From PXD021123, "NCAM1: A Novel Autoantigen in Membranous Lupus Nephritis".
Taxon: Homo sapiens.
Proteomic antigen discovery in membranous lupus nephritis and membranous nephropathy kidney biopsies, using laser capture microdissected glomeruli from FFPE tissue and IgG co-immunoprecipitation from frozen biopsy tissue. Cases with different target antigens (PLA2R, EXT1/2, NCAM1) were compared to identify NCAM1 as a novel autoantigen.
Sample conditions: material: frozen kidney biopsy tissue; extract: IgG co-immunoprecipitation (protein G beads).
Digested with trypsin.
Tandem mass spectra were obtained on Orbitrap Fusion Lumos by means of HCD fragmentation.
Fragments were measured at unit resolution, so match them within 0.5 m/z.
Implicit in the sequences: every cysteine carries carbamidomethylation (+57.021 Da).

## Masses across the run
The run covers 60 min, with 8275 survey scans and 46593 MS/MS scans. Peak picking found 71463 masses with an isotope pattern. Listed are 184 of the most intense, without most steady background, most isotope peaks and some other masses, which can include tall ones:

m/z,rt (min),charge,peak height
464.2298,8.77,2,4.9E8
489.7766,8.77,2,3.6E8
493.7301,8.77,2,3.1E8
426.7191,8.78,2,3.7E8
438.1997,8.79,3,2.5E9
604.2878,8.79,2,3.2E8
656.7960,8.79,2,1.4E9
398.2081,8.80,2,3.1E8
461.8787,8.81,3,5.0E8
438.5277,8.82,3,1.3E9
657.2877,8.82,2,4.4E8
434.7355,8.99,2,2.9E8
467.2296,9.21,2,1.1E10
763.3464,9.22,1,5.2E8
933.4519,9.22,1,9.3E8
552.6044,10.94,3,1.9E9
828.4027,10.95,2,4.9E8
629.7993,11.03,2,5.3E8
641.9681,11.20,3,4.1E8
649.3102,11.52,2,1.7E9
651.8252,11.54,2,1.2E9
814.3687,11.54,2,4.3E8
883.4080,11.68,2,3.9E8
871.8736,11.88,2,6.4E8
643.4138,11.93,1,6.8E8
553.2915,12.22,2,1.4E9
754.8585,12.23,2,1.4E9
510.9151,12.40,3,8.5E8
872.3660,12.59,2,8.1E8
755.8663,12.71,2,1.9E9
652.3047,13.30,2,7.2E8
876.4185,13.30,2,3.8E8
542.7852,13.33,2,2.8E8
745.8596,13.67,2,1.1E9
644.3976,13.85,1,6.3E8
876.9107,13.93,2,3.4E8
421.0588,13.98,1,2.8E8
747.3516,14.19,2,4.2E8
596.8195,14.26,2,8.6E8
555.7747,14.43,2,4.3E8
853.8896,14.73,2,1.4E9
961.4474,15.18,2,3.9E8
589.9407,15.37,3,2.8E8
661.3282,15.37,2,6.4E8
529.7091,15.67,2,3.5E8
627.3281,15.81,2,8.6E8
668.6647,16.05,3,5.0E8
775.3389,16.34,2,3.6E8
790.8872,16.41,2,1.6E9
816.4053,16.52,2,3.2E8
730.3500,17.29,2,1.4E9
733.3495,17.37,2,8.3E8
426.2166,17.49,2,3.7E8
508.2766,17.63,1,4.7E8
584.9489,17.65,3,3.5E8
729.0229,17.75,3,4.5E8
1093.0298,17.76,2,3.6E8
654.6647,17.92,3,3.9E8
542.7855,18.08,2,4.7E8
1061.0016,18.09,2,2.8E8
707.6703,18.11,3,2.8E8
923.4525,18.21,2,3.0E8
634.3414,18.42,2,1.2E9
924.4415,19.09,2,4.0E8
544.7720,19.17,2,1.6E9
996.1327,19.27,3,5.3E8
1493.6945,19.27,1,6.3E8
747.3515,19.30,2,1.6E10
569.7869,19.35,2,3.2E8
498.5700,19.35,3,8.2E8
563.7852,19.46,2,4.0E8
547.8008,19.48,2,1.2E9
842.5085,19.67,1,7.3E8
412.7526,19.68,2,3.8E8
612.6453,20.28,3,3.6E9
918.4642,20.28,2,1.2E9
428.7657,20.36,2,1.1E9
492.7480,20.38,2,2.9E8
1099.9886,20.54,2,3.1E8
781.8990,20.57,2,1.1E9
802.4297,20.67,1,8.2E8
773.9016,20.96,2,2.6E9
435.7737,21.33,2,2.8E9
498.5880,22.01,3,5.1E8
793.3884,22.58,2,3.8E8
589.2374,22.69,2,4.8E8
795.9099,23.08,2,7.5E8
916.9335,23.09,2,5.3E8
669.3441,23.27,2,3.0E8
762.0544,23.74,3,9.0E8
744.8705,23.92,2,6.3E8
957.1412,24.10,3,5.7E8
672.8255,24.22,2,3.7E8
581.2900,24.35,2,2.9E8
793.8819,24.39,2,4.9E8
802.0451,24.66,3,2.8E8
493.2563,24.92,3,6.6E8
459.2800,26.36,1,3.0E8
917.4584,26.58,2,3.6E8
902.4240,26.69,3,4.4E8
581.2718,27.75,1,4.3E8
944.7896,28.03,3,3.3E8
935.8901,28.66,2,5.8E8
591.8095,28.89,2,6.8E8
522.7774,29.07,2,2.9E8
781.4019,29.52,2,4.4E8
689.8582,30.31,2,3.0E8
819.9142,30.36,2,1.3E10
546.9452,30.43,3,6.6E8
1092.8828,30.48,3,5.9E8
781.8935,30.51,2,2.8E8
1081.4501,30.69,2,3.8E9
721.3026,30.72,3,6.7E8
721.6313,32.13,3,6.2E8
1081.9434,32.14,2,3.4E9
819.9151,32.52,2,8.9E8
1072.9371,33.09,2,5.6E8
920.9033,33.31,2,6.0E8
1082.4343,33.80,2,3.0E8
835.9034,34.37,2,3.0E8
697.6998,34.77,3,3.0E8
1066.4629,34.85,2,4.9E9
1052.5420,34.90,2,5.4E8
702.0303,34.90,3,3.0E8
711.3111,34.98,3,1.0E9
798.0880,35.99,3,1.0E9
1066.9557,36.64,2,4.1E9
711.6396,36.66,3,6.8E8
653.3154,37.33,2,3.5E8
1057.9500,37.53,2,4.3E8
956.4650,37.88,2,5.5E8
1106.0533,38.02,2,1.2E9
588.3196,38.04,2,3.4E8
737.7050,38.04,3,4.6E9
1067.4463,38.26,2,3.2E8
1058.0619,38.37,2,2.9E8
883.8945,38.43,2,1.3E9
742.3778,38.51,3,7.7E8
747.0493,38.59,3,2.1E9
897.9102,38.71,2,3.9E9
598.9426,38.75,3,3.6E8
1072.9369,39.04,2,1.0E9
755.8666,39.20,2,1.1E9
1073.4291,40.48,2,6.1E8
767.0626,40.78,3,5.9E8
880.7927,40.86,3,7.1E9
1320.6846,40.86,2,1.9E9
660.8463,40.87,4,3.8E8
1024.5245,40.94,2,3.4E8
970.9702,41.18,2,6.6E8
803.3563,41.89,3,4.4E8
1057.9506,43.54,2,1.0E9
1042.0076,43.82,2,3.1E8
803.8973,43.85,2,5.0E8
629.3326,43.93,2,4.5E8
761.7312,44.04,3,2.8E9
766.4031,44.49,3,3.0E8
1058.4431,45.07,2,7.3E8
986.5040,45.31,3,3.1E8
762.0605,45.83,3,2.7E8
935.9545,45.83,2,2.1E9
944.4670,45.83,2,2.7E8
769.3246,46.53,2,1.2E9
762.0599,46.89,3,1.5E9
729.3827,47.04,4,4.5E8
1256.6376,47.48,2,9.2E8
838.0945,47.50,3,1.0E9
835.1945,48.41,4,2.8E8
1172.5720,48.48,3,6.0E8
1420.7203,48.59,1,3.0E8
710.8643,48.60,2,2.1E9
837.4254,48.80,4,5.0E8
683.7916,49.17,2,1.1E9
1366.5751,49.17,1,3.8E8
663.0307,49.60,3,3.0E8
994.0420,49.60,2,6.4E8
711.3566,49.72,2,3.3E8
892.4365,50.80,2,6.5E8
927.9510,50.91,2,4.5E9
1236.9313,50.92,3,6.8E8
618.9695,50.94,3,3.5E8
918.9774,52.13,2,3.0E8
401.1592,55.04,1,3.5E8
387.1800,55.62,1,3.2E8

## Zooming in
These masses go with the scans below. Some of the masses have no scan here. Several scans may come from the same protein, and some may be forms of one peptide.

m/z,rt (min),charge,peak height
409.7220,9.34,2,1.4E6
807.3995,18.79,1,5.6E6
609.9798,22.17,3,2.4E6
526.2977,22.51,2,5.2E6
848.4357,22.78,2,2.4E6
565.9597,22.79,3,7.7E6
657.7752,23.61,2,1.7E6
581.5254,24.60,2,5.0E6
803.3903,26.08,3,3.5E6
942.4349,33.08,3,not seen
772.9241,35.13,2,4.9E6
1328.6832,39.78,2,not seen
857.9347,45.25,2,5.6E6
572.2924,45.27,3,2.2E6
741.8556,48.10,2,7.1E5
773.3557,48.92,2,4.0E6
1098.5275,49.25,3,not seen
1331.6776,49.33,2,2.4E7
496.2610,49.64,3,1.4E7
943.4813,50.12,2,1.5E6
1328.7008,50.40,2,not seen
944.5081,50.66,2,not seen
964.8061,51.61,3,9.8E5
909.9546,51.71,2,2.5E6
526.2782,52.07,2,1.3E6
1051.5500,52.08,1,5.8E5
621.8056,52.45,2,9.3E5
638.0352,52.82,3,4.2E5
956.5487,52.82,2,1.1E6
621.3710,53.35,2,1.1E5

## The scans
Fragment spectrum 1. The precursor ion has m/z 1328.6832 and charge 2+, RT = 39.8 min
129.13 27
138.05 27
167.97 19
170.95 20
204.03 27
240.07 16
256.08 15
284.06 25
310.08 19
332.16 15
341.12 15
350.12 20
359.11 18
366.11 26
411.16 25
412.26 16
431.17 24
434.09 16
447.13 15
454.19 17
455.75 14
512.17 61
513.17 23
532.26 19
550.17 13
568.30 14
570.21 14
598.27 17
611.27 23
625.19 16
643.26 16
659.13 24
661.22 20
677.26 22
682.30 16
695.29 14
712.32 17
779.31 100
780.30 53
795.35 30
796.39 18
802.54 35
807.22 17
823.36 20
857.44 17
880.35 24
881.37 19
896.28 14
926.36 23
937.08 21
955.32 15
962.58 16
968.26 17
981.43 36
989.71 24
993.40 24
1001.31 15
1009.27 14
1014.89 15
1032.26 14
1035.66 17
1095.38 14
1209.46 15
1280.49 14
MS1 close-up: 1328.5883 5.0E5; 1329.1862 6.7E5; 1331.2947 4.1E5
Annotated peaks: no assignments
Putative peptide: unassigned

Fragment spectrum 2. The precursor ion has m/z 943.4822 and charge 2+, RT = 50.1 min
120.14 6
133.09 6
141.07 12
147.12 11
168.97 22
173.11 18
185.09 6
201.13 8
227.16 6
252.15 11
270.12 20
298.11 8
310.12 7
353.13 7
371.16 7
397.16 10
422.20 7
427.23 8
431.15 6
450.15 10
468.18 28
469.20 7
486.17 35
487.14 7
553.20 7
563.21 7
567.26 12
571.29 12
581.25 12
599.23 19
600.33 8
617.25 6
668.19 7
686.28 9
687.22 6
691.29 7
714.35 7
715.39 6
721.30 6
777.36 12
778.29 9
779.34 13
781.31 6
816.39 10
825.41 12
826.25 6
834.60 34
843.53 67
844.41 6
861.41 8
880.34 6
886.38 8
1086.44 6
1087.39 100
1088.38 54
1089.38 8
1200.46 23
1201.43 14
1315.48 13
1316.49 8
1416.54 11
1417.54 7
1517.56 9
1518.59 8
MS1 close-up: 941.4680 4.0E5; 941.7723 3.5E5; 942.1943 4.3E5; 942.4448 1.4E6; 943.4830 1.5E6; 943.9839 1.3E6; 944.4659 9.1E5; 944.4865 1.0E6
Annotated peaks:
- y1, 147.12
- y2, 310.12
- y3, 397.16
- y4, 468.18
- y5, 567.26
- y6, 714.35
- y7, 861.41
- y9, 1087.39
- y10, 1200.46
- y11, 1315.48
- y12, 1416.54
- y13, 1517.56
- y15²⁺, 843.53
- b2, 201.13
- b3, 298.11
- b6, 571.29
- b7, 686.28
- y4-H2O, 450.15
- y15-H2O²⁺, 834.60
- b6-H2O, 553.20
- b7-H2O, 668.19
- b8-H2O, 781.31
- a2, 173.11
- a3, 270.12
- imm F, 120.14
- y4 13C, 469.20
- y9 13C, 1088.38
- y10 13C, 1201.43
- y11 13C, 1316.49
- y12 13C, 1417.54
- y13 13C, 1518.59
Putative peptide: SLPATTDLPEFFVASYK
Confidence in the match: 0.99
Source protein: Tubulointerstitial nephritis antigen (TINAG, Q9UJW2)

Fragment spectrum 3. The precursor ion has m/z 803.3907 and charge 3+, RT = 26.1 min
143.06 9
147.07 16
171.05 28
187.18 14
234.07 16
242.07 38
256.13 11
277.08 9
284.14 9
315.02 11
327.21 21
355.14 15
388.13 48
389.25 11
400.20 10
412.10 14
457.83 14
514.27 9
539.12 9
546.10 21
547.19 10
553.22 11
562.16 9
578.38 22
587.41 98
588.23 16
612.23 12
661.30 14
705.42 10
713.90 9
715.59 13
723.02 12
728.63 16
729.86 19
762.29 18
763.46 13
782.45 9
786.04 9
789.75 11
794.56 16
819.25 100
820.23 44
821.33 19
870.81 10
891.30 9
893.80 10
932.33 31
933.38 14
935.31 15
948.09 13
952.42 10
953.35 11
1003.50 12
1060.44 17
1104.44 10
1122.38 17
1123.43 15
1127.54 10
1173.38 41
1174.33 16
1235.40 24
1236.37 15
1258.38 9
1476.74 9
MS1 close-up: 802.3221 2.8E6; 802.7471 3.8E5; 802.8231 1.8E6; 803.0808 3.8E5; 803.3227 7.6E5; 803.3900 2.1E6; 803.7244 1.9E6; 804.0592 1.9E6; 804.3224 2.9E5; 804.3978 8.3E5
Annotated peaks:
- y1, 147.07
- y4, 388.13
- y6, 546.10
- y7, 661.30
- y8, 762.29
- y9, 819.25
- y10, 932.33
- y11, 1003.50
- y12, 1060.44
- y13, 1173.38
- y13²⁺, 587.41
- y16²⁺, 728.63
- b7, 612.23
- b11, 952.42
- b13, 1122.38
- b13²⁺, 562.16
- b14, 1235.40
- b17-H2O²⁺, 729.86
- y4 13C, 389.25
- y6 13C, 547.19
- y9 13C, 820.23
- y10 13C, 933.38
- b13 13C, 1123.43
- y13 13C, 1174.33
- b14 13C, 1236.37
Putative peptide: GETGPP[Oxidation]GPVGSP[Oxidation]GLP[Oxidation]GAIGTDGTP[Oxidation]GAK
Confidence in the match: 0.65
Could also be: GETGP[Oxidation]PGPVGSP[Oxidation]GLP[Oxidation]GAIGTDGTP[Oxidation]GAK (confidence 0.05)
Same sequence; the site is what is uncertain.
Source protein: Collagen alpha-2(V) chain (COL5A2, P05997), if the peptide is right

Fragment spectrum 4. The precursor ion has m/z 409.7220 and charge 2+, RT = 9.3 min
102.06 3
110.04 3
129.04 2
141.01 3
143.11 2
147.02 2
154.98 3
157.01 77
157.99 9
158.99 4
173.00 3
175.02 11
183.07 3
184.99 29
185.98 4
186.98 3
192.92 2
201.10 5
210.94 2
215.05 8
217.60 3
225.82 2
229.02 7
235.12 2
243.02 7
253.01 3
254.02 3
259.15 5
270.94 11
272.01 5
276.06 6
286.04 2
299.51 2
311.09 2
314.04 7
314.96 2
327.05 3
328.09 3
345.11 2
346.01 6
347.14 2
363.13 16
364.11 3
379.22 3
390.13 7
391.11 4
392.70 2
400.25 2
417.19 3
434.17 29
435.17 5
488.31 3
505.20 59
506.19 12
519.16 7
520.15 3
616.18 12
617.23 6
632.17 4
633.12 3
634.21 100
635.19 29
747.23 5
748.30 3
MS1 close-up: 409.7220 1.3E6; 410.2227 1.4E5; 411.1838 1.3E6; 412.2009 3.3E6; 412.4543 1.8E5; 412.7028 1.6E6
Annotated peaks:
- y1, 175.02
- y3, 390.13
- y4, 505.20
- y5, 634.21
- y6, 747.23
- b2, 184.99
- b3, 314.04
- a2, 157.01
- a3, 286.04
- y5-H2O or a6, 616.18
- y4 13C, 506.19
- y5 13C, 635.19
- y6 13C, 748.30
Putative peptide: AIEDKSR
Confidence in the match: 0.90
Source protein: Desmoplakin (DSP, P15924)

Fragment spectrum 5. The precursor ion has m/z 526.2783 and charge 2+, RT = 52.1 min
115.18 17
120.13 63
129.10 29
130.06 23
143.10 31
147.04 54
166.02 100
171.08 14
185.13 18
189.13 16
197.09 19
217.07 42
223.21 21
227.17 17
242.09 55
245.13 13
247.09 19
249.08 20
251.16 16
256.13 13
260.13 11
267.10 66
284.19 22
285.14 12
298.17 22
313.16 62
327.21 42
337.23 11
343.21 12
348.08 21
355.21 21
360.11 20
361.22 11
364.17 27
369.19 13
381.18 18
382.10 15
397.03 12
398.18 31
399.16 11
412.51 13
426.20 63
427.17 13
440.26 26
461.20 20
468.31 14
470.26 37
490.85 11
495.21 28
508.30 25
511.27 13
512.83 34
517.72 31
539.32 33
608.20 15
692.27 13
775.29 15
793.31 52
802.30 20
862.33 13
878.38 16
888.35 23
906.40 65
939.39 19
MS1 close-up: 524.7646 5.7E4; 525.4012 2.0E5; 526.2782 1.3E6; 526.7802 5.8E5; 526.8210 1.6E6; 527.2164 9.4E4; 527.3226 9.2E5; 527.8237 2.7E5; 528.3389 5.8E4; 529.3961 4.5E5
Annotated peaks:
- y1, 166.02
- y2, 267.10
- y3, 382.10
- b2, 143.10
- b3, 242.09
- b4, 313.16
- b5, 426.20
- b6, 539.32
- y2-H2O, 249.08
- y5-H2O, 608.20
- a6, 511.27
- imm F, 120.13
- b5 13C, 427.17
Putative peptide: AAVALLMDTF
Confidence in the match: 0.99
Source protein: 11-beta-hydroxysteroid dehydrogenase type 2 (HSD11B2, P80365)

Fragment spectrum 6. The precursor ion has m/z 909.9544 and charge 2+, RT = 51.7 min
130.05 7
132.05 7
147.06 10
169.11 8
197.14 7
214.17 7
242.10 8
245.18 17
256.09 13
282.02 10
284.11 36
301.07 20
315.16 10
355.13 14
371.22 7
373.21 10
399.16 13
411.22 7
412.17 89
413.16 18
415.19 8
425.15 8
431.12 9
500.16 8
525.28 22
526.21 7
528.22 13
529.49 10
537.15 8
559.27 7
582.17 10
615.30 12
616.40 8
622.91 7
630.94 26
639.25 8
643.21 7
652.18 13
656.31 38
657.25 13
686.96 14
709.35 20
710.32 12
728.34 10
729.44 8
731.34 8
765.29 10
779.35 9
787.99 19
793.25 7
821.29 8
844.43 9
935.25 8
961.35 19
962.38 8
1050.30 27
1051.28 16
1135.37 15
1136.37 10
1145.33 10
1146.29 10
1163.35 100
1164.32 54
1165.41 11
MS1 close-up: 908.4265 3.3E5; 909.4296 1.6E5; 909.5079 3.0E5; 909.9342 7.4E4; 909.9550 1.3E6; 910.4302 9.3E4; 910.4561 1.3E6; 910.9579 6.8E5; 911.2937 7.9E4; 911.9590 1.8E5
Annotated peaks:
- y1, 132.05
- y2, 245.18
- y3, 373.21
- y4, 559.27
- y5, 656.31
- y9, 1135.37
- b4, 399.16
- b8, 821.29
- b8²⁺, 411.22
- b9, 935.25
- b10, 1050.30
- b11, 1163.35
- b12²⁺, 630.94
- b14²⁺, 787.99
- y3-H2O, 355.13
- y5-NH3, 639.25
- b3-H2O, 282.02
- b11-H2O, 1145.33
- b11-NH3, 1146.29
- a4, 371.22
- a8, 793.25
- y5 13C, 657.25
- b10 13C, 1051.28
- y9 13C, 1136.37
- b11 13C, 1164.32
Putative peptide: DSPVIDGHNDLPWQLL
Confidence in the match: 0.99
Source protein: Dipeptidase 1 (DPEP1, P16444)

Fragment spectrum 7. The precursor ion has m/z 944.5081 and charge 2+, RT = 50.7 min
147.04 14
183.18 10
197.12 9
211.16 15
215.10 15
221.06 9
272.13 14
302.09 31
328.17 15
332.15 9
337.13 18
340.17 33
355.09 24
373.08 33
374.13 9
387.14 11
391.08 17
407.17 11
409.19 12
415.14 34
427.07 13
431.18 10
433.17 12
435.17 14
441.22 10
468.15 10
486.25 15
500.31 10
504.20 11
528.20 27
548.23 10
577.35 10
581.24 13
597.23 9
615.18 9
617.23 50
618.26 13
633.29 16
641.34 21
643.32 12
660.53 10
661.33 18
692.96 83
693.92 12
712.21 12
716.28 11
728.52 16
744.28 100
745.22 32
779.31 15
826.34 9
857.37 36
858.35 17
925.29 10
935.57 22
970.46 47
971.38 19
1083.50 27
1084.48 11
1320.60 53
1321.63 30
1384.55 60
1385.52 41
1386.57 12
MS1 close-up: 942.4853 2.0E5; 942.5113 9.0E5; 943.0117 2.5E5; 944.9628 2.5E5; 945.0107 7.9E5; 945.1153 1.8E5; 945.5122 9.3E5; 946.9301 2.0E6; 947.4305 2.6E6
Annotated peaks:
- y3, 435.17
- y4, 548.23
- y6, 744.28
- y7, 857.37
- y8, 970.46
- y9, 1083.50
- y12, 1384.55
- y12²⁺, 692.96
- y13²⁺, 728.52
- b2, 215.10
- b4, 433.17
- b5, 504.20
- b2-H2O, 197.12
- b4-H2O, 415.14
- b5-H2O or y8²⁺, 486.25
- p-H2O²⁺, 935.57
- y6 13C, 745.22
- y7 13C, 858.35
- y8 13C, 971.38
- y9 13C, 1084.48
- y12 13C, 1385.52
Putative peptide: ITMSAPGM[Oxidation]ILLPVIMER
Confidence in the match: 0.98
Source protein: Sideroflexin-2 (SFXN2, Q96NB2)

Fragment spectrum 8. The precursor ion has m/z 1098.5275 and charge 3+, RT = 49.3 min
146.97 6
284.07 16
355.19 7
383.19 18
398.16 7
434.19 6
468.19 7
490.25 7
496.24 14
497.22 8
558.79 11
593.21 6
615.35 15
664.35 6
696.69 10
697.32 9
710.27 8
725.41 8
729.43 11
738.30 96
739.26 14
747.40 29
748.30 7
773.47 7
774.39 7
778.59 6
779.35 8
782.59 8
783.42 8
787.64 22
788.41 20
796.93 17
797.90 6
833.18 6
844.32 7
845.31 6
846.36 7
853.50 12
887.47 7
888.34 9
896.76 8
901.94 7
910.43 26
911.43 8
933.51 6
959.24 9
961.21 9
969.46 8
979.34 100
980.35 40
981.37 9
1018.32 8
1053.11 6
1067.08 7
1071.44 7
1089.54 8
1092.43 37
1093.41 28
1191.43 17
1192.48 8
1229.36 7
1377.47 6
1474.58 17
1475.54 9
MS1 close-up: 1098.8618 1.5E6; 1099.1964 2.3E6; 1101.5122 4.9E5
Annotated peaks:
- y1, 146.97
- y4, 434.19
- y6, 710.27
- y9, 979.34
- y9²⁺, 490.25
- y10, 1092.43
- y11, 1191.43
- y13, 1377.47
- y14, 1474.58
- y20²⁺, 1089.54
- b10²⁺, 558.79
- b11, 1229.36
- b11²⁺, 615.35
- b12²⁺, 696.69
- b13²⁺, 747.40
- b14²⁺, 796.93
- b15²⁺, 853.50
- b16²⁺, 910.43
- y9-H2O, 961.21
- b8-NH3, 833.18
- b15-H2O²⁺, 844.32
- y14²⁺ or b13-H2O²⁺, 738.30
- b17²⁺ or a9, 959.24
- y9 13C, 980.35
- y10 13C, 1093.41
- y11 13C, 1192.48
Putative peptide: PSSSVM[Oxidation]NMHEIYTVLNPGEVLPTAFEASEK
Confidence in the match: 0.50
Could also be: PSSSVMNM[Oxidation]HEIYTVLNPGEVLPTAFEASEK (confidence 0.25); P[Oxidation]SSSVMNMHEIYTVLNPGEVLPTAFEASEK (confidence 0.15)
Same sequence; the site is what is uncertain.
Source protein: Tubulointerstitial nephritis antigen-like (TINAGL1, Q9GZM7)

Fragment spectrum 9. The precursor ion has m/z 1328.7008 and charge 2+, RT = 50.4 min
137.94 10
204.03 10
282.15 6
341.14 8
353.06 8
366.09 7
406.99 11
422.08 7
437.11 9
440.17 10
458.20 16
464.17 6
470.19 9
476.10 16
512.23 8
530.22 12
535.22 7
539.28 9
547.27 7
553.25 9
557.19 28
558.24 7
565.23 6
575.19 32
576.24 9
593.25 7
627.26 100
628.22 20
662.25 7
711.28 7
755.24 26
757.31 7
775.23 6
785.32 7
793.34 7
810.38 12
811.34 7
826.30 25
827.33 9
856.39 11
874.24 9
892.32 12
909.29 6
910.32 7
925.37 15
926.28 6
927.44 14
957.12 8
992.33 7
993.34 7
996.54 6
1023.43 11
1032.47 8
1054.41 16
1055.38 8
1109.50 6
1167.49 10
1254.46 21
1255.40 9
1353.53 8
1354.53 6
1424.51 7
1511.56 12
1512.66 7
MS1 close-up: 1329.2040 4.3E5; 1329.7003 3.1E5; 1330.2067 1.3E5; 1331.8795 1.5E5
Annotated peaks:
- y5, 530.22
- y6, 627.26
- y7, 755.24
- y8, 826.30
- y9, 925.37
- y10, 1054.41
- y11, 1167.49
- y12, 1254.46
- y13, 1353.53
- y14, 1424.51
- y15, 1511.56
- y18²⁺, 892.32
- b4, 406.99
- b6, 593.25
- b9, 874.24
- b11, 1032.47
- y5-H2O, 512.23
- y21-H2O²⁺, 1023.43
- b5-H2O, 476.10
- b6-H2O, 575.19
- b8-H2O, 785.32
- b9-H2O, 856.39
- a6, 565.23
- a7, 662.25
- a8, 775.23
- b10-H2O or y19²⁺, 927.44
- b6-H2O 13C, 576.24
- y6 13C, 628.22
- y8 13C, 827.33
- y9 13C, 926.28
- y10 13C, 1055.38
- y12 13C, 1255.40
- y13 13C, 1354.53
- y15 13C, 1512.66
Putative peptide: ATFSSVPLAASISAVSLEVAQPGPSNR
Confidence in the match: 0.99
Source protein: Basement membrane-specific heparan sulfate proteoglycan core protein (HSPG2, P98160)

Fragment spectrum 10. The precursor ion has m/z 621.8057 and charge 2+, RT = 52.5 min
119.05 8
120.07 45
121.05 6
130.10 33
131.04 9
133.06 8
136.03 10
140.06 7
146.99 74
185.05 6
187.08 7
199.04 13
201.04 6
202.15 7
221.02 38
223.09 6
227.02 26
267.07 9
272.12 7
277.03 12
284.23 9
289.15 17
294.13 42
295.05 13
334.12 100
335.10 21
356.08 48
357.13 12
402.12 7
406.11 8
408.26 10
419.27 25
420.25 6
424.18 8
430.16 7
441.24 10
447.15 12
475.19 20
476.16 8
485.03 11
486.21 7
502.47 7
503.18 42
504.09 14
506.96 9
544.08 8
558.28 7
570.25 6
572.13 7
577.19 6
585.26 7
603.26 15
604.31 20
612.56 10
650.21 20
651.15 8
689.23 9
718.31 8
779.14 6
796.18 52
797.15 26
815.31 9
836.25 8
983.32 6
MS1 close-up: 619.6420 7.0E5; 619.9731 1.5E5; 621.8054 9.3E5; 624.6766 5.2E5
Annotated peaks:
- y1, 146.99
- y2, 294.13
- y3, 441.24
- y4, 570.25
- y6, 796.18
- b2, 221.02
- b3, 334.12
- b4, 447.15
- y2-NH3, 277.03
- y3-NH3, 424.18
- b4-NH3, 430.16
- a4, 419.27
- p-H2O²⁺, 612.56
- imm F, 120.07
- y6 13C, 797.15
Putative peptide: YGLIPEEFFQ
Confidence in the match: 0.99
Source protein: ATP synthase peripheral stalk subunit b, mitochondrial (ATP5PB, P24539)

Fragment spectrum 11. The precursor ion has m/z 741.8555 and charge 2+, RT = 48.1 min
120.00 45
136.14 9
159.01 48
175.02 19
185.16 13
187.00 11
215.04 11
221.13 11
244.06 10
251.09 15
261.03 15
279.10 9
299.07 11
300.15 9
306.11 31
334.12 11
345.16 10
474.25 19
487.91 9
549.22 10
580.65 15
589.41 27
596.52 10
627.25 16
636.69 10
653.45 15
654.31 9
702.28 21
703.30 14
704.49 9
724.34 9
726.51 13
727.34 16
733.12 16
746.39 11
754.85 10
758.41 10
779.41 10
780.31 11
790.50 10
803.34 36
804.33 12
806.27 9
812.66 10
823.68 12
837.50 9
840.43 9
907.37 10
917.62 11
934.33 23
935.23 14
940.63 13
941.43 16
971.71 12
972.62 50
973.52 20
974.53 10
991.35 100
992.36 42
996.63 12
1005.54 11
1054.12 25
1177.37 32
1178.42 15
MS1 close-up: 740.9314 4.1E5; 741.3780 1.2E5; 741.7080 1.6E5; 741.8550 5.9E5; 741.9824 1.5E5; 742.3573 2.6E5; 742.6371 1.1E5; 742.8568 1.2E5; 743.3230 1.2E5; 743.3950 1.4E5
Annotated peaks:
- y1, 175.02
- y3, 345.16
- y4, 474.25
- y6, 702.28
- y7, 803.34
- y8, 934.33
- y9, 991.35
- b3, 306.11
- b5, 549.22
- y10 or b11-H2O, 1177.37
- imm F, 120.00
- y7 13C, 804.33
- y8 13C, 935.23
- y9 13C, 992.36
Putative peptide: SAFWGMTLDEGIR
Confidence in the match: 0.99
Source protein: Tubulointerstitial nephritis antigen-like (TINAGL1, Q9GZM7)

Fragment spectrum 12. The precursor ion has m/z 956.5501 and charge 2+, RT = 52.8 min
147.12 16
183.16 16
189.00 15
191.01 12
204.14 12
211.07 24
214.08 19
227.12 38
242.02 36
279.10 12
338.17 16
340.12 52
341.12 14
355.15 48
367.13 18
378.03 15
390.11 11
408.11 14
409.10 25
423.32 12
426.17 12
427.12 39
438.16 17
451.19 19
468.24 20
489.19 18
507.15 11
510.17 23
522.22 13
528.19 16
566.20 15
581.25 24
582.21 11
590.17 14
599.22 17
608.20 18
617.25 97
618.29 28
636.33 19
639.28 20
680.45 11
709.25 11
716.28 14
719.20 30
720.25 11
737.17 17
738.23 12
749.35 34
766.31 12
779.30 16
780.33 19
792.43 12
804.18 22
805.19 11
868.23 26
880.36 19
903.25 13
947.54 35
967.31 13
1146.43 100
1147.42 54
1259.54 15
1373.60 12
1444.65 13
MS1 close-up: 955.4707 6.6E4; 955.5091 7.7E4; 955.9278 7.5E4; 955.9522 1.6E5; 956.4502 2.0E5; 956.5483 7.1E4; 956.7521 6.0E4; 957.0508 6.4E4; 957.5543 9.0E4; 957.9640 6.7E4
Annotated peaks:
- y1, 147.12
- y2, 204.14
- y3, 367.13
- y4, 438.16
- y5, 566.20
- y7, 792.43
- y10, 1146.43
- y11, 1259.54
- y12, 1373.60
- y13, 1444.65
- y14²⁺, 779.30
- b2, 242.02
- b3, 355.15
- b4, 468.24
- b7, 766.31
- b3-NH3, 338.17
- b4-NH3, 451.19
- b5-NH3, 522.22
- b6-NH3, 636.33
- b7-NH3, 749.35
- a2, 214.08
- p-H2O²⁺, 947.54
- y10 13C, 1147.42
Putative peptide: QLLLANLPQELLQAYGK
Confidence in the match: 0.99
Source protein: 11-beta-hydroxysteroid dehydrogenase type 2 (HSD11B2, P80365)

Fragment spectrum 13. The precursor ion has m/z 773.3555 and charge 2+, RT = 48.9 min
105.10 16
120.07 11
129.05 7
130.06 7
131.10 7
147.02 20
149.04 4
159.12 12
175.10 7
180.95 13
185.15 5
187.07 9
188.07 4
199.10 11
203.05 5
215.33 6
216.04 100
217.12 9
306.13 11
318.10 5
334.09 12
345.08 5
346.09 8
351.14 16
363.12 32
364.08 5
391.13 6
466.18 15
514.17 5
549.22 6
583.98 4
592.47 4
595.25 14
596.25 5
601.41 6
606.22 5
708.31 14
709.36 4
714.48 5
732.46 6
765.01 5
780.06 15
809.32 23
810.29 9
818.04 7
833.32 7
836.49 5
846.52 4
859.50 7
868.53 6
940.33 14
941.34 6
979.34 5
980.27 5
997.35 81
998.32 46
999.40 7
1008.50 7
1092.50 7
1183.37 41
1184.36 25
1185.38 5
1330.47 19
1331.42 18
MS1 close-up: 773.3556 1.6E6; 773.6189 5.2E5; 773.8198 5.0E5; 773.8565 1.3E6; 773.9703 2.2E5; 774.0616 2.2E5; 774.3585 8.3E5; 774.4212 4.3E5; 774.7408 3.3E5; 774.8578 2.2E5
Annotated peaks:
- y1, 147.02
- y3, 351.14
- y4, 466.18
- y5, 595.25
- y6, 708.31
- y7, 809.32
- y8, 940.33
- y9, 997.35
- y10, 1183.37
- y11, 1330.47
- b2, 216.04
- b3, 363.12
- b4, 549.22
- b5, 606.22
- y1-H2O, 129.05
- y3-NH3, 334.09
- y9-H2O, 979.34
- y9-NH3, 980.27
- b2-NH3, 199.10
- b3-H2O, 345.08
- b3-NH3, 346.09
- imm F, 120.07
- imm W, 159.12
- b3 13C, 364.08
- y5 13C, 596.25
- y6 13C, 709.36
- y7 13C, 810.29
- y8 13C, 941.34
- y9 13C, 998.32
- y10 13C, 1184.36
- y11 13C, 1331.42
Putative peptide: SQFWGMTLEDGFK
Confidence in the match: 0.99
Source protein: Tubulointerstitial nephritis antigen (TINAG, Q9UJW2)

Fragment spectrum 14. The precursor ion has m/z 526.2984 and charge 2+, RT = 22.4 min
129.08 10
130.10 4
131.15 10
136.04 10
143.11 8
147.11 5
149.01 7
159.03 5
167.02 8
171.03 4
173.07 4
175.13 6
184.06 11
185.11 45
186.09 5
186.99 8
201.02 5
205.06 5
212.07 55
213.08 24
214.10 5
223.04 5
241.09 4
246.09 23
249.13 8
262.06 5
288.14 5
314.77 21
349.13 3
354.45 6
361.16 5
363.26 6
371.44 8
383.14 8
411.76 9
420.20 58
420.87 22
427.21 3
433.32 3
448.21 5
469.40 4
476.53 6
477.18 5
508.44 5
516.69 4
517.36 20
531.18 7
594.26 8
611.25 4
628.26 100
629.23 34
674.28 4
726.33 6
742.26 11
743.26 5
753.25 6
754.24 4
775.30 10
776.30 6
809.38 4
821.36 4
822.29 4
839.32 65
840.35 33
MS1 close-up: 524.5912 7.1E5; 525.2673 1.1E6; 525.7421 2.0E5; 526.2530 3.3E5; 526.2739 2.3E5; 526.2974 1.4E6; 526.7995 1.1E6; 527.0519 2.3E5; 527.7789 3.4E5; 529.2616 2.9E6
Annotated peaks:
- y1, 175.13
- y2, 246.09
- y3, 361.16
- y5, 531.18
- y6, 628.26
- y6²⁺, 314.77
- y7, 742.26
- y8, 839.32
- y8²⁺, 420.20
- b2, 213.08
- y6-NH3, 611.25
- y8-H2O, 821.36
- y8-NH3, 822.29
- b7-NH3, 674.28
- a2, 185.11
- p-H2O²⁺, 517.36
- y6 13C, 629.23
- y7 13C, 743.26
- y8 13C, 840.35
Putative peptide: VLPNPGLDAR
Confidence in the match: 0.99
Source protein: Sodium-dependent neutral amino acid transporter B(0)AT1 (SLC6A19, Q695T7)

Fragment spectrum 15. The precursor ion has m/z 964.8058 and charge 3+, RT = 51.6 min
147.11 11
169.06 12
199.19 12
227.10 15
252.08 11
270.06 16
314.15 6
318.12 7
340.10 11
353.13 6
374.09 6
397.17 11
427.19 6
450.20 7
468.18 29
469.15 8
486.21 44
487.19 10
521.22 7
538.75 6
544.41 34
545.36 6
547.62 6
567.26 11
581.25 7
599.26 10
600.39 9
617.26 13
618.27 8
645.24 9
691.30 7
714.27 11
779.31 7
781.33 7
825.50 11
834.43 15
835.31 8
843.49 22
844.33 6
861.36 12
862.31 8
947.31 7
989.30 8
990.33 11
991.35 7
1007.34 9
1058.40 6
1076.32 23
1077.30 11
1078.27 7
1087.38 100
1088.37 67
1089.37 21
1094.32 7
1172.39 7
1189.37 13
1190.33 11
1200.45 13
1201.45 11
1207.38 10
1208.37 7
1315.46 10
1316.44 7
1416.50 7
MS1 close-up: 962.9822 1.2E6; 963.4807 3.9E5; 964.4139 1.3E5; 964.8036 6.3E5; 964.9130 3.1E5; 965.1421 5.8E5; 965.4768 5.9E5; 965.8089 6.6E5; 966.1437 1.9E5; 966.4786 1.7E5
Against scan 2, this peptide measures about 1006.45 Da heavier. Recurring here: that scan's y5, y6, y7, y9, y10, y11, y12 and y15²⁺. Shifted by that mass: that scan's b2 to 1207.38 (b11 here).
Annotated peaks:
- y1, 147.11
- y3, 397.17
- y4, 468.18
- y5, 567.26
- y6, 714.27
- y7, 861.36
- y9, 1087.38
- y9²⁺, 544.41
- y10, 1200.45
- y11, 1315.46
- y12, 1416.50
- y15²⁺, 843.49
- b2, 227.10
- b3, 314.15
- b9, 1007.34
- b11, 1207.38
- y4-H2O, 450.20
- y15-H2O²⁺, 834.43
- b4-H2O, 427.19
- b9-H2O, 989.30
- b10-H2O, 1076.32
- y3²⁺ or a2, 199.19
- b9-NH3 or y8, 990.33
- y4 13C, 469.15
- y7 13C, 862.31
- b10-H2O 13C, 1077.30
- y9 13C, 1088.37
- y10 13C, 1201.45
- b11 13C, 1208.37
- y11 13C, 1316.44
Putative peptide: LLSMNEM[Oxidation]TASLPATTDLPEFFVASYK
Confidence in the match: 0.85
Could also be: LLSM[Oxidation]NEMTASLPATTDLPEFFVASYK (confidence 0.15)
Same sequence; the site is what is uncertain.
Source protein: Tubulointerstitial nephritis antigen (TINAG, Q9UJW2)

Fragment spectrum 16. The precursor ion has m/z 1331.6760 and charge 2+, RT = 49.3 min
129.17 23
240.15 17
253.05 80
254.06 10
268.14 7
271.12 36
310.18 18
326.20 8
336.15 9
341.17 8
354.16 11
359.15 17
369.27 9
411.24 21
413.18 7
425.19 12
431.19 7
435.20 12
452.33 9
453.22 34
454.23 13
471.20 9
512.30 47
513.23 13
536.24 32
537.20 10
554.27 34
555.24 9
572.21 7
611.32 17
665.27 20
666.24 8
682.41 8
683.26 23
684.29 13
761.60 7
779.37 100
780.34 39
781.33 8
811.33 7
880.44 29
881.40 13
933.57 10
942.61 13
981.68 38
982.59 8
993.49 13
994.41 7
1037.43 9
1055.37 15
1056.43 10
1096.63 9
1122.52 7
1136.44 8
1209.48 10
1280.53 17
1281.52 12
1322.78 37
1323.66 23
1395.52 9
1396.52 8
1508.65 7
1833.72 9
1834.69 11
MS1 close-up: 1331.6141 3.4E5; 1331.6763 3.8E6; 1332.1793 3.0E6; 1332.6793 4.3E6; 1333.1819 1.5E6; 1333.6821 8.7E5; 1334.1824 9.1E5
Annotated peaks: no assignments
Putative peptide: not identified

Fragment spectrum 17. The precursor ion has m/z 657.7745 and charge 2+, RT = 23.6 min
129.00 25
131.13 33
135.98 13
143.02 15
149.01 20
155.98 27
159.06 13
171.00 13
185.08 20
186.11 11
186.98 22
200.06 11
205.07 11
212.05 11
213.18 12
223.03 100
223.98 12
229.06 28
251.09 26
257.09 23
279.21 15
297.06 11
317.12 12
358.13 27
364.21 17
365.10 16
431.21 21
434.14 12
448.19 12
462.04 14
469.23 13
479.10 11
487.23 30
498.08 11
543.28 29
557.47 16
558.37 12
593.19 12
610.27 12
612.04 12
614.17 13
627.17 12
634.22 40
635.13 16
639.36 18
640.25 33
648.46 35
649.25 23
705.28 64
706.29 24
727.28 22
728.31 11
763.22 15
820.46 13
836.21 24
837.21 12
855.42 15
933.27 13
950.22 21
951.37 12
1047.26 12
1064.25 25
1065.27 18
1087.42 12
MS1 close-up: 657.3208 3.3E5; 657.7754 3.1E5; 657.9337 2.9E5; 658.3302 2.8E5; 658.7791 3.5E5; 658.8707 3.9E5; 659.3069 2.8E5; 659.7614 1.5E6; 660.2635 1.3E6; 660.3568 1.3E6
Annotated peaks:
- y1, 155.98
- y2, 257.09
- y3, 358.13
- y4, 487.23
- y5, 634.22
- y6, 705.28
- y7, 836.21
- y8, 950.22
- y9, 1064.25
- y10²⁺, 614.17
- b2, 251.09
- b3, 365.10
- b4, 479.10
- b5, 610.27
- b4-NH3, 462.04
- b5-NH3, 593.19
- a2, 223.03
- p-H2O²⁺, 648.46
- imm Y, 135.98
- y5 13C, 635.13
- y6 13C, 706.29
- y7 13C, 837.21
- y8 13C, 951.37
- y9 13C, 1065.27
Putative peptide: SYNNMAFETTH
Confidence in the match: 0.99
Source protein: Sodium-coupled monocarboxylate transporter 2 (SLC5A12, Q1EHB4)

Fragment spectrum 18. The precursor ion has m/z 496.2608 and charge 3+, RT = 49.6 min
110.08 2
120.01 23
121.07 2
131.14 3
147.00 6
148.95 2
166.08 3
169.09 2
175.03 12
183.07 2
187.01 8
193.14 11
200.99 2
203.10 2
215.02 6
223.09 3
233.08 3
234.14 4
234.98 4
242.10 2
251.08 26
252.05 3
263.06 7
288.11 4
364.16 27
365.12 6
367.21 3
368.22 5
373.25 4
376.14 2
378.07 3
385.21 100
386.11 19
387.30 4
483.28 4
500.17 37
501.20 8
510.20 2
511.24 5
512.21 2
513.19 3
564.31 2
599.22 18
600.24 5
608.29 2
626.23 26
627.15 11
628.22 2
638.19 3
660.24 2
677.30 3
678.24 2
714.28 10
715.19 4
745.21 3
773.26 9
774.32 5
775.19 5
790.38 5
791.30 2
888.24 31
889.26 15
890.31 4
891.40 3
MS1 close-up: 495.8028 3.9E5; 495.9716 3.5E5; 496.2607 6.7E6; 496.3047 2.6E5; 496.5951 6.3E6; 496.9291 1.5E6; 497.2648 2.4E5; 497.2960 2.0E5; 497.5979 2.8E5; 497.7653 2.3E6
Annotated peaks:
- y1, 175.03
- y2, 288.11
- y3, 385.21
- y3²⁺, 193.14
- y4, 500.17
- y5, 599.22
- y6, 714.28
- b2, 251.08
- b3, 364.16
- b4, 511.24
- b5, 626.23
- b6, 773.26
- b7, 888.24
- b2-H2O, 233.08
- b5-H2O, 608.29
- a2, 223.09
- imm H, 110.08
- imm F, 120.01
- b3 13C, 365.12
- y3 13C, 386.11
- y4 13C, 501.20
- b4 13C, 512.21
- b5 13C, 627.15
- y6 13C, 715.19
- b6 13C, 774.32
- b7 13C, 889.26
Putative peptide: LHIFDFDVDPLR
Confidence in the match: 0.99
Source protein: Sodium-coupled monocarboxylate transporter 2 (SLC5A12, Q1EHB4)

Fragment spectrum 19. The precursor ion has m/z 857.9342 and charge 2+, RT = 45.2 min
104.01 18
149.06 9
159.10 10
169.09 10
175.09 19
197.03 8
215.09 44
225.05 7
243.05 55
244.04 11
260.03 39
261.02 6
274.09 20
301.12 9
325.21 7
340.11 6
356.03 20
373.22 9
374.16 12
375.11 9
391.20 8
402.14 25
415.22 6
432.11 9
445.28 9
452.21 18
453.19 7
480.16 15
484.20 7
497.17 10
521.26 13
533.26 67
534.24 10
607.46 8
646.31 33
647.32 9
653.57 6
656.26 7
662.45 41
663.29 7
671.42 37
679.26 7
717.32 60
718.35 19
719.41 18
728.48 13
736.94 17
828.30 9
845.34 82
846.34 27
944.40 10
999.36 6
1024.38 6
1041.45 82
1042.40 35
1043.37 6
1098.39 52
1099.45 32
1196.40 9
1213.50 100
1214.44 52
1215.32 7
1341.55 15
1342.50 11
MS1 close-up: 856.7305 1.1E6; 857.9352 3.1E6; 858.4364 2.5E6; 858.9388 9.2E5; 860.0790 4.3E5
Annotated peaks:
- y1, 175.09
- y2, 274.09
- y3, 402.14
- y4, 533.26
- y5, 646.31
- y6, 717.32
- y7, 845.34
- y8, 944.40
- y9, 1041.45
- y9²⁺, 521.26
- y10, 1098.39
- y11, 1213.50
- y11²⁺, 607.46
- y12, 1341.55
- y12²⁺, 671.42
- y13²⁺, 736.94
- b2, 243.05
- b3, 374.16
- y7-NH3, 828.30
- y9-NH3, 1024.38
- b2-H2O, 225.05
- b3-H2O, 356.03
- b4-H2O, 484.20
- b6-H2O, 656.26
- a2, 215.09
- imm M, 104.01
- y4 13C, 534.24
- y5 13C, 647.32
- y6 13C, 718.35
- y7 13C, 846.34
- y9 13C, 1042.40
- y10 13C, 1099.45
- y11 13C, 1214.44
- y12 13C, 1342.50
Putative peptide: EIMQN[Deamidated]GPVQAIMQVR
Confidence in the match: 0.95
Source protein: Tubulointerstitial nephritis antigen (TINAG, Q9UJW2)

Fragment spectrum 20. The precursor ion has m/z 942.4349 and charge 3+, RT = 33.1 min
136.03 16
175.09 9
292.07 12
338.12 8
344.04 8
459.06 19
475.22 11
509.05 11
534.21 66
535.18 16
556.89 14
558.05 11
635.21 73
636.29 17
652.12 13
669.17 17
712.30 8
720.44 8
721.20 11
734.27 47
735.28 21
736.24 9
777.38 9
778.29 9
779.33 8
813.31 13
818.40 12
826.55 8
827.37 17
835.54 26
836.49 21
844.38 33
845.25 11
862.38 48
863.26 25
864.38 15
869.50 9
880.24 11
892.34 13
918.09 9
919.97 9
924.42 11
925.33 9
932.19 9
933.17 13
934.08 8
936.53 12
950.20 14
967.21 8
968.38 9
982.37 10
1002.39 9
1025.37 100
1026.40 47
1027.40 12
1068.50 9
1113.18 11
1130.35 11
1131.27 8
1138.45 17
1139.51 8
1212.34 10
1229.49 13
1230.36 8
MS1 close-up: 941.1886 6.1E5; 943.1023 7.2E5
Annotated peaks:
- y1, 175.09
- y2, 338.12
- y4, 534.21
- y5, 635.21
- y6, 734.27
- y7, 862.38
- y8, 1025.37
- y9, 1138.45
- b5, 509.05
- b6, 669.17
- b8, 880.24
- b9, 967.21
- b10, 1130.35
- b11, 1229.49
- b15²⁺, 844.38
- b17²⁺, 982.37
- b6-NH3, 652.12
- a4, 344.04
- p-H2O³⁺, 936.53
- imm Y, 136.03
- y4 13C, 535.18
- y5 13C, 636.29
- y6 13C, 735.28
- y8 13C, 1026.40
- b10 13C, 1131.27
- y9 13C, 1139.51
- b11 13C, 1230.36
Putative peptide: QATAHCPNSYVNN[Deamidated]NDIYQVTPVYR
Confidence in the match: 0.35
Could also be: QATAHCPNSYVNNN[Deamidated]DIYQVTPVYR (confidence 0.25); QATAHCPNSYVN[Deamidated]NNDIYQVTPVYR (confidence 0.25); QATAHCPN[Deamidated]SYVNNNDIYQVTPVYR (confidence 0.10)
Same sequence; the site is what is uncertain.
Source protein: Tubulointerstitial nephritis antigen-like (TINAGL1, Q9GZM7)

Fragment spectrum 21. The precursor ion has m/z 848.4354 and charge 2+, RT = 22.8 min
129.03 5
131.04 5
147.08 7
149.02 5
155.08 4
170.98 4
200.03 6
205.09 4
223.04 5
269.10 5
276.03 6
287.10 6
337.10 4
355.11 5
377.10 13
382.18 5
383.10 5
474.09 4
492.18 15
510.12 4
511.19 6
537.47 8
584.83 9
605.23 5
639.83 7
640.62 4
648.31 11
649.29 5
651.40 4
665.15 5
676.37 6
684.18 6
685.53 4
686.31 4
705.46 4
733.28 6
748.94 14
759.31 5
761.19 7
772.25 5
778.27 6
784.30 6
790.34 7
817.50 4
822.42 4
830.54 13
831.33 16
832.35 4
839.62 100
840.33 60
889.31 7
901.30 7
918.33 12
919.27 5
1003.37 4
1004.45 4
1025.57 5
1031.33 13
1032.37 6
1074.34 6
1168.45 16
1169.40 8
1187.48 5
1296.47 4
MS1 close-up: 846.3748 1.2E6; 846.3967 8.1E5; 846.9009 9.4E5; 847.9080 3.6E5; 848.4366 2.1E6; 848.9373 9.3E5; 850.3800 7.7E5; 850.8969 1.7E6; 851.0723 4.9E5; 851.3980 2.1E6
Annotated peaks:
- y1, 147.08
- y2, 276.03
- y3, 377.10
- y4, 492.18
- y5, 605.23
- y6, 676.37
- y7, 790.34
- y8, 918.33
- y9, 1031.33
- y10, 1168.45
- y10²⁺, 584.83
- y12²⁺, 705.46
- y13²⁺, 748.94
- y14²⁺, 784.30
- b2, 200.03
- b3, 287.10
- b6, 665.15
- b7, 778.27
- y1-H2O, 129.03
- y4-H2O, 474.09
- y7-H2O, 772.25
- y8-NH3, 901.30
- b3-H2O, 269.10
- b4-H2O, 382.18
- b5-H2O, 510.12
- b5-NH3, 511.19
- b6-NH3, 648.31
- b8-NH3, 889.31
- b9-NH3, 1003.37
- b11-NH3, 1187.48
- p-H2O²⁺, 839.62
- p-NH3²⁺, 840.33
- b6-NH3 13C, 649.29
- y8 13C, 919.27
- y9 13C, 1032.37
- y10 13C, 1169.40
Putative peptide: QASIQHIQNAIDTEK
Confidence in the match: 0.99
Source protein: ATP synthase peripheral stalk subunit b, mitochondrial (ATP5PB, P24539)

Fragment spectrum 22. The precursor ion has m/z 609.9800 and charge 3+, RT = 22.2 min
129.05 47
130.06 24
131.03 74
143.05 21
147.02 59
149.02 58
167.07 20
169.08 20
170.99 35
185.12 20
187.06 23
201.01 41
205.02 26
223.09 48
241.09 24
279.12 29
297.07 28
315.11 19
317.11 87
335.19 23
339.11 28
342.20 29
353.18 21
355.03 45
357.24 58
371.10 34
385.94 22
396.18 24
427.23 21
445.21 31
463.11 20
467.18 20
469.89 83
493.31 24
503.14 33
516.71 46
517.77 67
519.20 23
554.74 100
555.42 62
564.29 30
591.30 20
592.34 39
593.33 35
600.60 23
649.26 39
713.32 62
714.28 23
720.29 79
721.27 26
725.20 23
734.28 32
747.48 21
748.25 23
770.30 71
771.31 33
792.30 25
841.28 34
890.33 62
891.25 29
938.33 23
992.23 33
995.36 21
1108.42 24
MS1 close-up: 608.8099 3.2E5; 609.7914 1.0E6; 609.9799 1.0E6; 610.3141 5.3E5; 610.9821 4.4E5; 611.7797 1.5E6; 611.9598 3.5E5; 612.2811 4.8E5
Annotated peaks:
- y1, 147.02
- y3, 317.11
- y5, 503.14
- y7, 713.32
- y7²⁺, 357.24
- y8, 770.30
- y10, 938.33
- y10²⁺, 469.89
- y11, 995.36
- y12, 1108.42
- y12²⁺, 554.74
- b7, 592.34
- b8, 649.26
- b9, 720.29
- b11, 890.33
- y2-NH3, 187.06
- b18-H2O²⁺, 747.48
- a4, 339.11
- a5, 396.18
- a2 or y1-H2O, 129.05
- y9 or b20²⁺, 841.28
- y7 13C, 714.28
- b9 13C, 721.27
- y8 13C, 771.31
- b11 13C, 891.25
Putative peptide: VGPP[Oxidation]GPAGAP[Oxidation]GPAGPLGEP[Oxidation]GK
Confidence in the match: 0.65
Source protein: Collagen alpha-2(V) chain (COL5A2, P05997), if the peptide is right

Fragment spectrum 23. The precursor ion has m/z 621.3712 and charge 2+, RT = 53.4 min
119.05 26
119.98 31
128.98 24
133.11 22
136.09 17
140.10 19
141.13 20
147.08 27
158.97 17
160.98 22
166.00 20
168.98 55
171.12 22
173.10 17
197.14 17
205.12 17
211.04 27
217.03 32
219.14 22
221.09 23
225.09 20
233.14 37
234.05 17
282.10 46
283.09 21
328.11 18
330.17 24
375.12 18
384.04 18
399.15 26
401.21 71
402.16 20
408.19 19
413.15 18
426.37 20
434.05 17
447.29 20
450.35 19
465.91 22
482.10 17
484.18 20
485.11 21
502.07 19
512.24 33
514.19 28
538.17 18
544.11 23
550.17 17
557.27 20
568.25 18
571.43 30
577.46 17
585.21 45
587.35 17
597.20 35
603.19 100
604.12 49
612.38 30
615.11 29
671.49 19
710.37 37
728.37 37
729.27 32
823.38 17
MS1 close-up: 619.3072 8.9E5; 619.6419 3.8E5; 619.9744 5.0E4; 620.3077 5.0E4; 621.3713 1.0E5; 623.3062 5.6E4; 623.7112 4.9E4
Annotated peaks:
- y1, 119.98
- y2, 233.14
- y4, 401.21
- y5, 514.19
- b2, 217.03
- b3, 330.17
- b5, 502.07
- b7, 728.37
- b5-H2O, 484.18
- b7-H2O, 710.37
- p-H2O²⁺, 612.38
- y4 13C, 402.16
Putative peptide: TDIATLLIPAIT
Confidence in the match: 0.99
Source protein: Basement membrane-specific heparan sulfate proteoglycan core protein (HSPG2, P98160)

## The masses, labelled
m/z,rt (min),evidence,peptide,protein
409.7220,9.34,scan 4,AIEDKSR,DSP
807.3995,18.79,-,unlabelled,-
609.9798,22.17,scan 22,VGPP[Oxidation]GPAGAP[Oxidation]GPAGPLGEP[Oxidation]GK (uncertain),"COL5A2, if the peptide is right"
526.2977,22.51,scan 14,VLPNPGLDAR,SLC6A19
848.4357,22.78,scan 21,QASIQHIQNAIDTEK,ATP5PB
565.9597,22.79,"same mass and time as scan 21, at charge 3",QASIQHIQNAIDTEK,ATP5PB
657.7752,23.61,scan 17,SYNNMAFETTH,SLC5A12
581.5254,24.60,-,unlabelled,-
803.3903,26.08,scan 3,GETGPP[Oxidation]GPVGSP[Oxidation]GLP[Oxidation]GAIGTDGTP[Oxidation]GAK (uncertain),"COL5A2, if the peptide is right"
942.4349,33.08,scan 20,QATAHCPNSYVNN[Deamidated]NDIYQVTPVYR (site uncertain),TINAGL1
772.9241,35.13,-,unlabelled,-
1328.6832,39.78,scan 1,unlabelled,-
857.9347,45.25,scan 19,EIMQN[Deamidated]GPVQAIMQVR,TINAG
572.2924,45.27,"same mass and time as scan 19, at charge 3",EIMQN[Deamidated]GPVQAIMQVR,TINAG
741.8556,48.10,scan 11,SAFWGMTLDEGIR,TINAGL1
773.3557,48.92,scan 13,SQFWGMTLEDGFK,TINAG
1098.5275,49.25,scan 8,PSSSVM[Oxidation]NMHEIYTVLNPGEVLPTAFEASEK (site uncertain),TINAGL1
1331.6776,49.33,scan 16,unlabelled,-
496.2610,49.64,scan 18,LHIFDFDVDPLR,SLC5A12
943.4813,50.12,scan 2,SLPATTDLPEFFVASYK,TINAG
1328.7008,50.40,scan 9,ATFSSVPLAASISAVSLEVAQPGPSNR,HSPG2
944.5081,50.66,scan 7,ITMSAPGM[Oxidation]ILLPVIMER,SFXN2
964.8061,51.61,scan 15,LLSMNEM[Oxidation]TASLPATTDLPEFFVASYK (site uncertain),TINAG
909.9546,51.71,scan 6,DSPVIDGHNDLPWQLL,DPEP1
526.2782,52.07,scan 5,AAVALLMDTF,HSD11B2
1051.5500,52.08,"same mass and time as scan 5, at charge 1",AAVALLMDTF,HSD11B2
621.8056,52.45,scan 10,YGLIPEEFFQ,ATP5PB
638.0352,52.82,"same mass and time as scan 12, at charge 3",QLLLANLPQELLQAYGK,HSD11B2
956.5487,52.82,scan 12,QLLLANLPQELLQAYGK,HSD11B2
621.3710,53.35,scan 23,TDIATLLIPAIT,HSPG2

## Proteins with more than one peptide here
- Scans 2, 13, 15 and 19: 4 peptides of Tubulointerstitial nephritis antigen (TINAG, Q9UJW2). These scans cover residues 177-189, 201-226 and 367-381 of its 476 residues.
- Scans 5 and 12: 2 peptides of 11-beta-hydroxysteroid dehydrogenase type 2 (HSD11B2, P80365). These scans cover residues 237-246 and 281-297 of its 405 residues.
- Scans 8, 11 and 20: 3 peptides of Tubulointerstitial nephritis antigen-like (TINAGL1, Q9GZM7). These scans cover residues 163-175, 183-212 and 322-345 of its 467 residues.
- Scans 9 and 23: 2 peptides of Basement membrane-specific heparan sulfate proteoglycan core protein (HSPG2, P98160). These scans cover residues 1495-1521 and 2005-2016 of its 4391 residues.
- Scans 10 and 21: 2 peptides of ATP synthase peripheral stalk subunit b, mitochondrial (ATP5PB, P24539). These scans cover residues 56-65 and 140-154 of its 256 residues.
- Scans 17 and 18: 2 peptides of Sodium-coupled monocarboxylate transporter 2 (SLC5A12, Q1EHB4). These scans cover residues 223-234 and 607-617 of its 618 residues.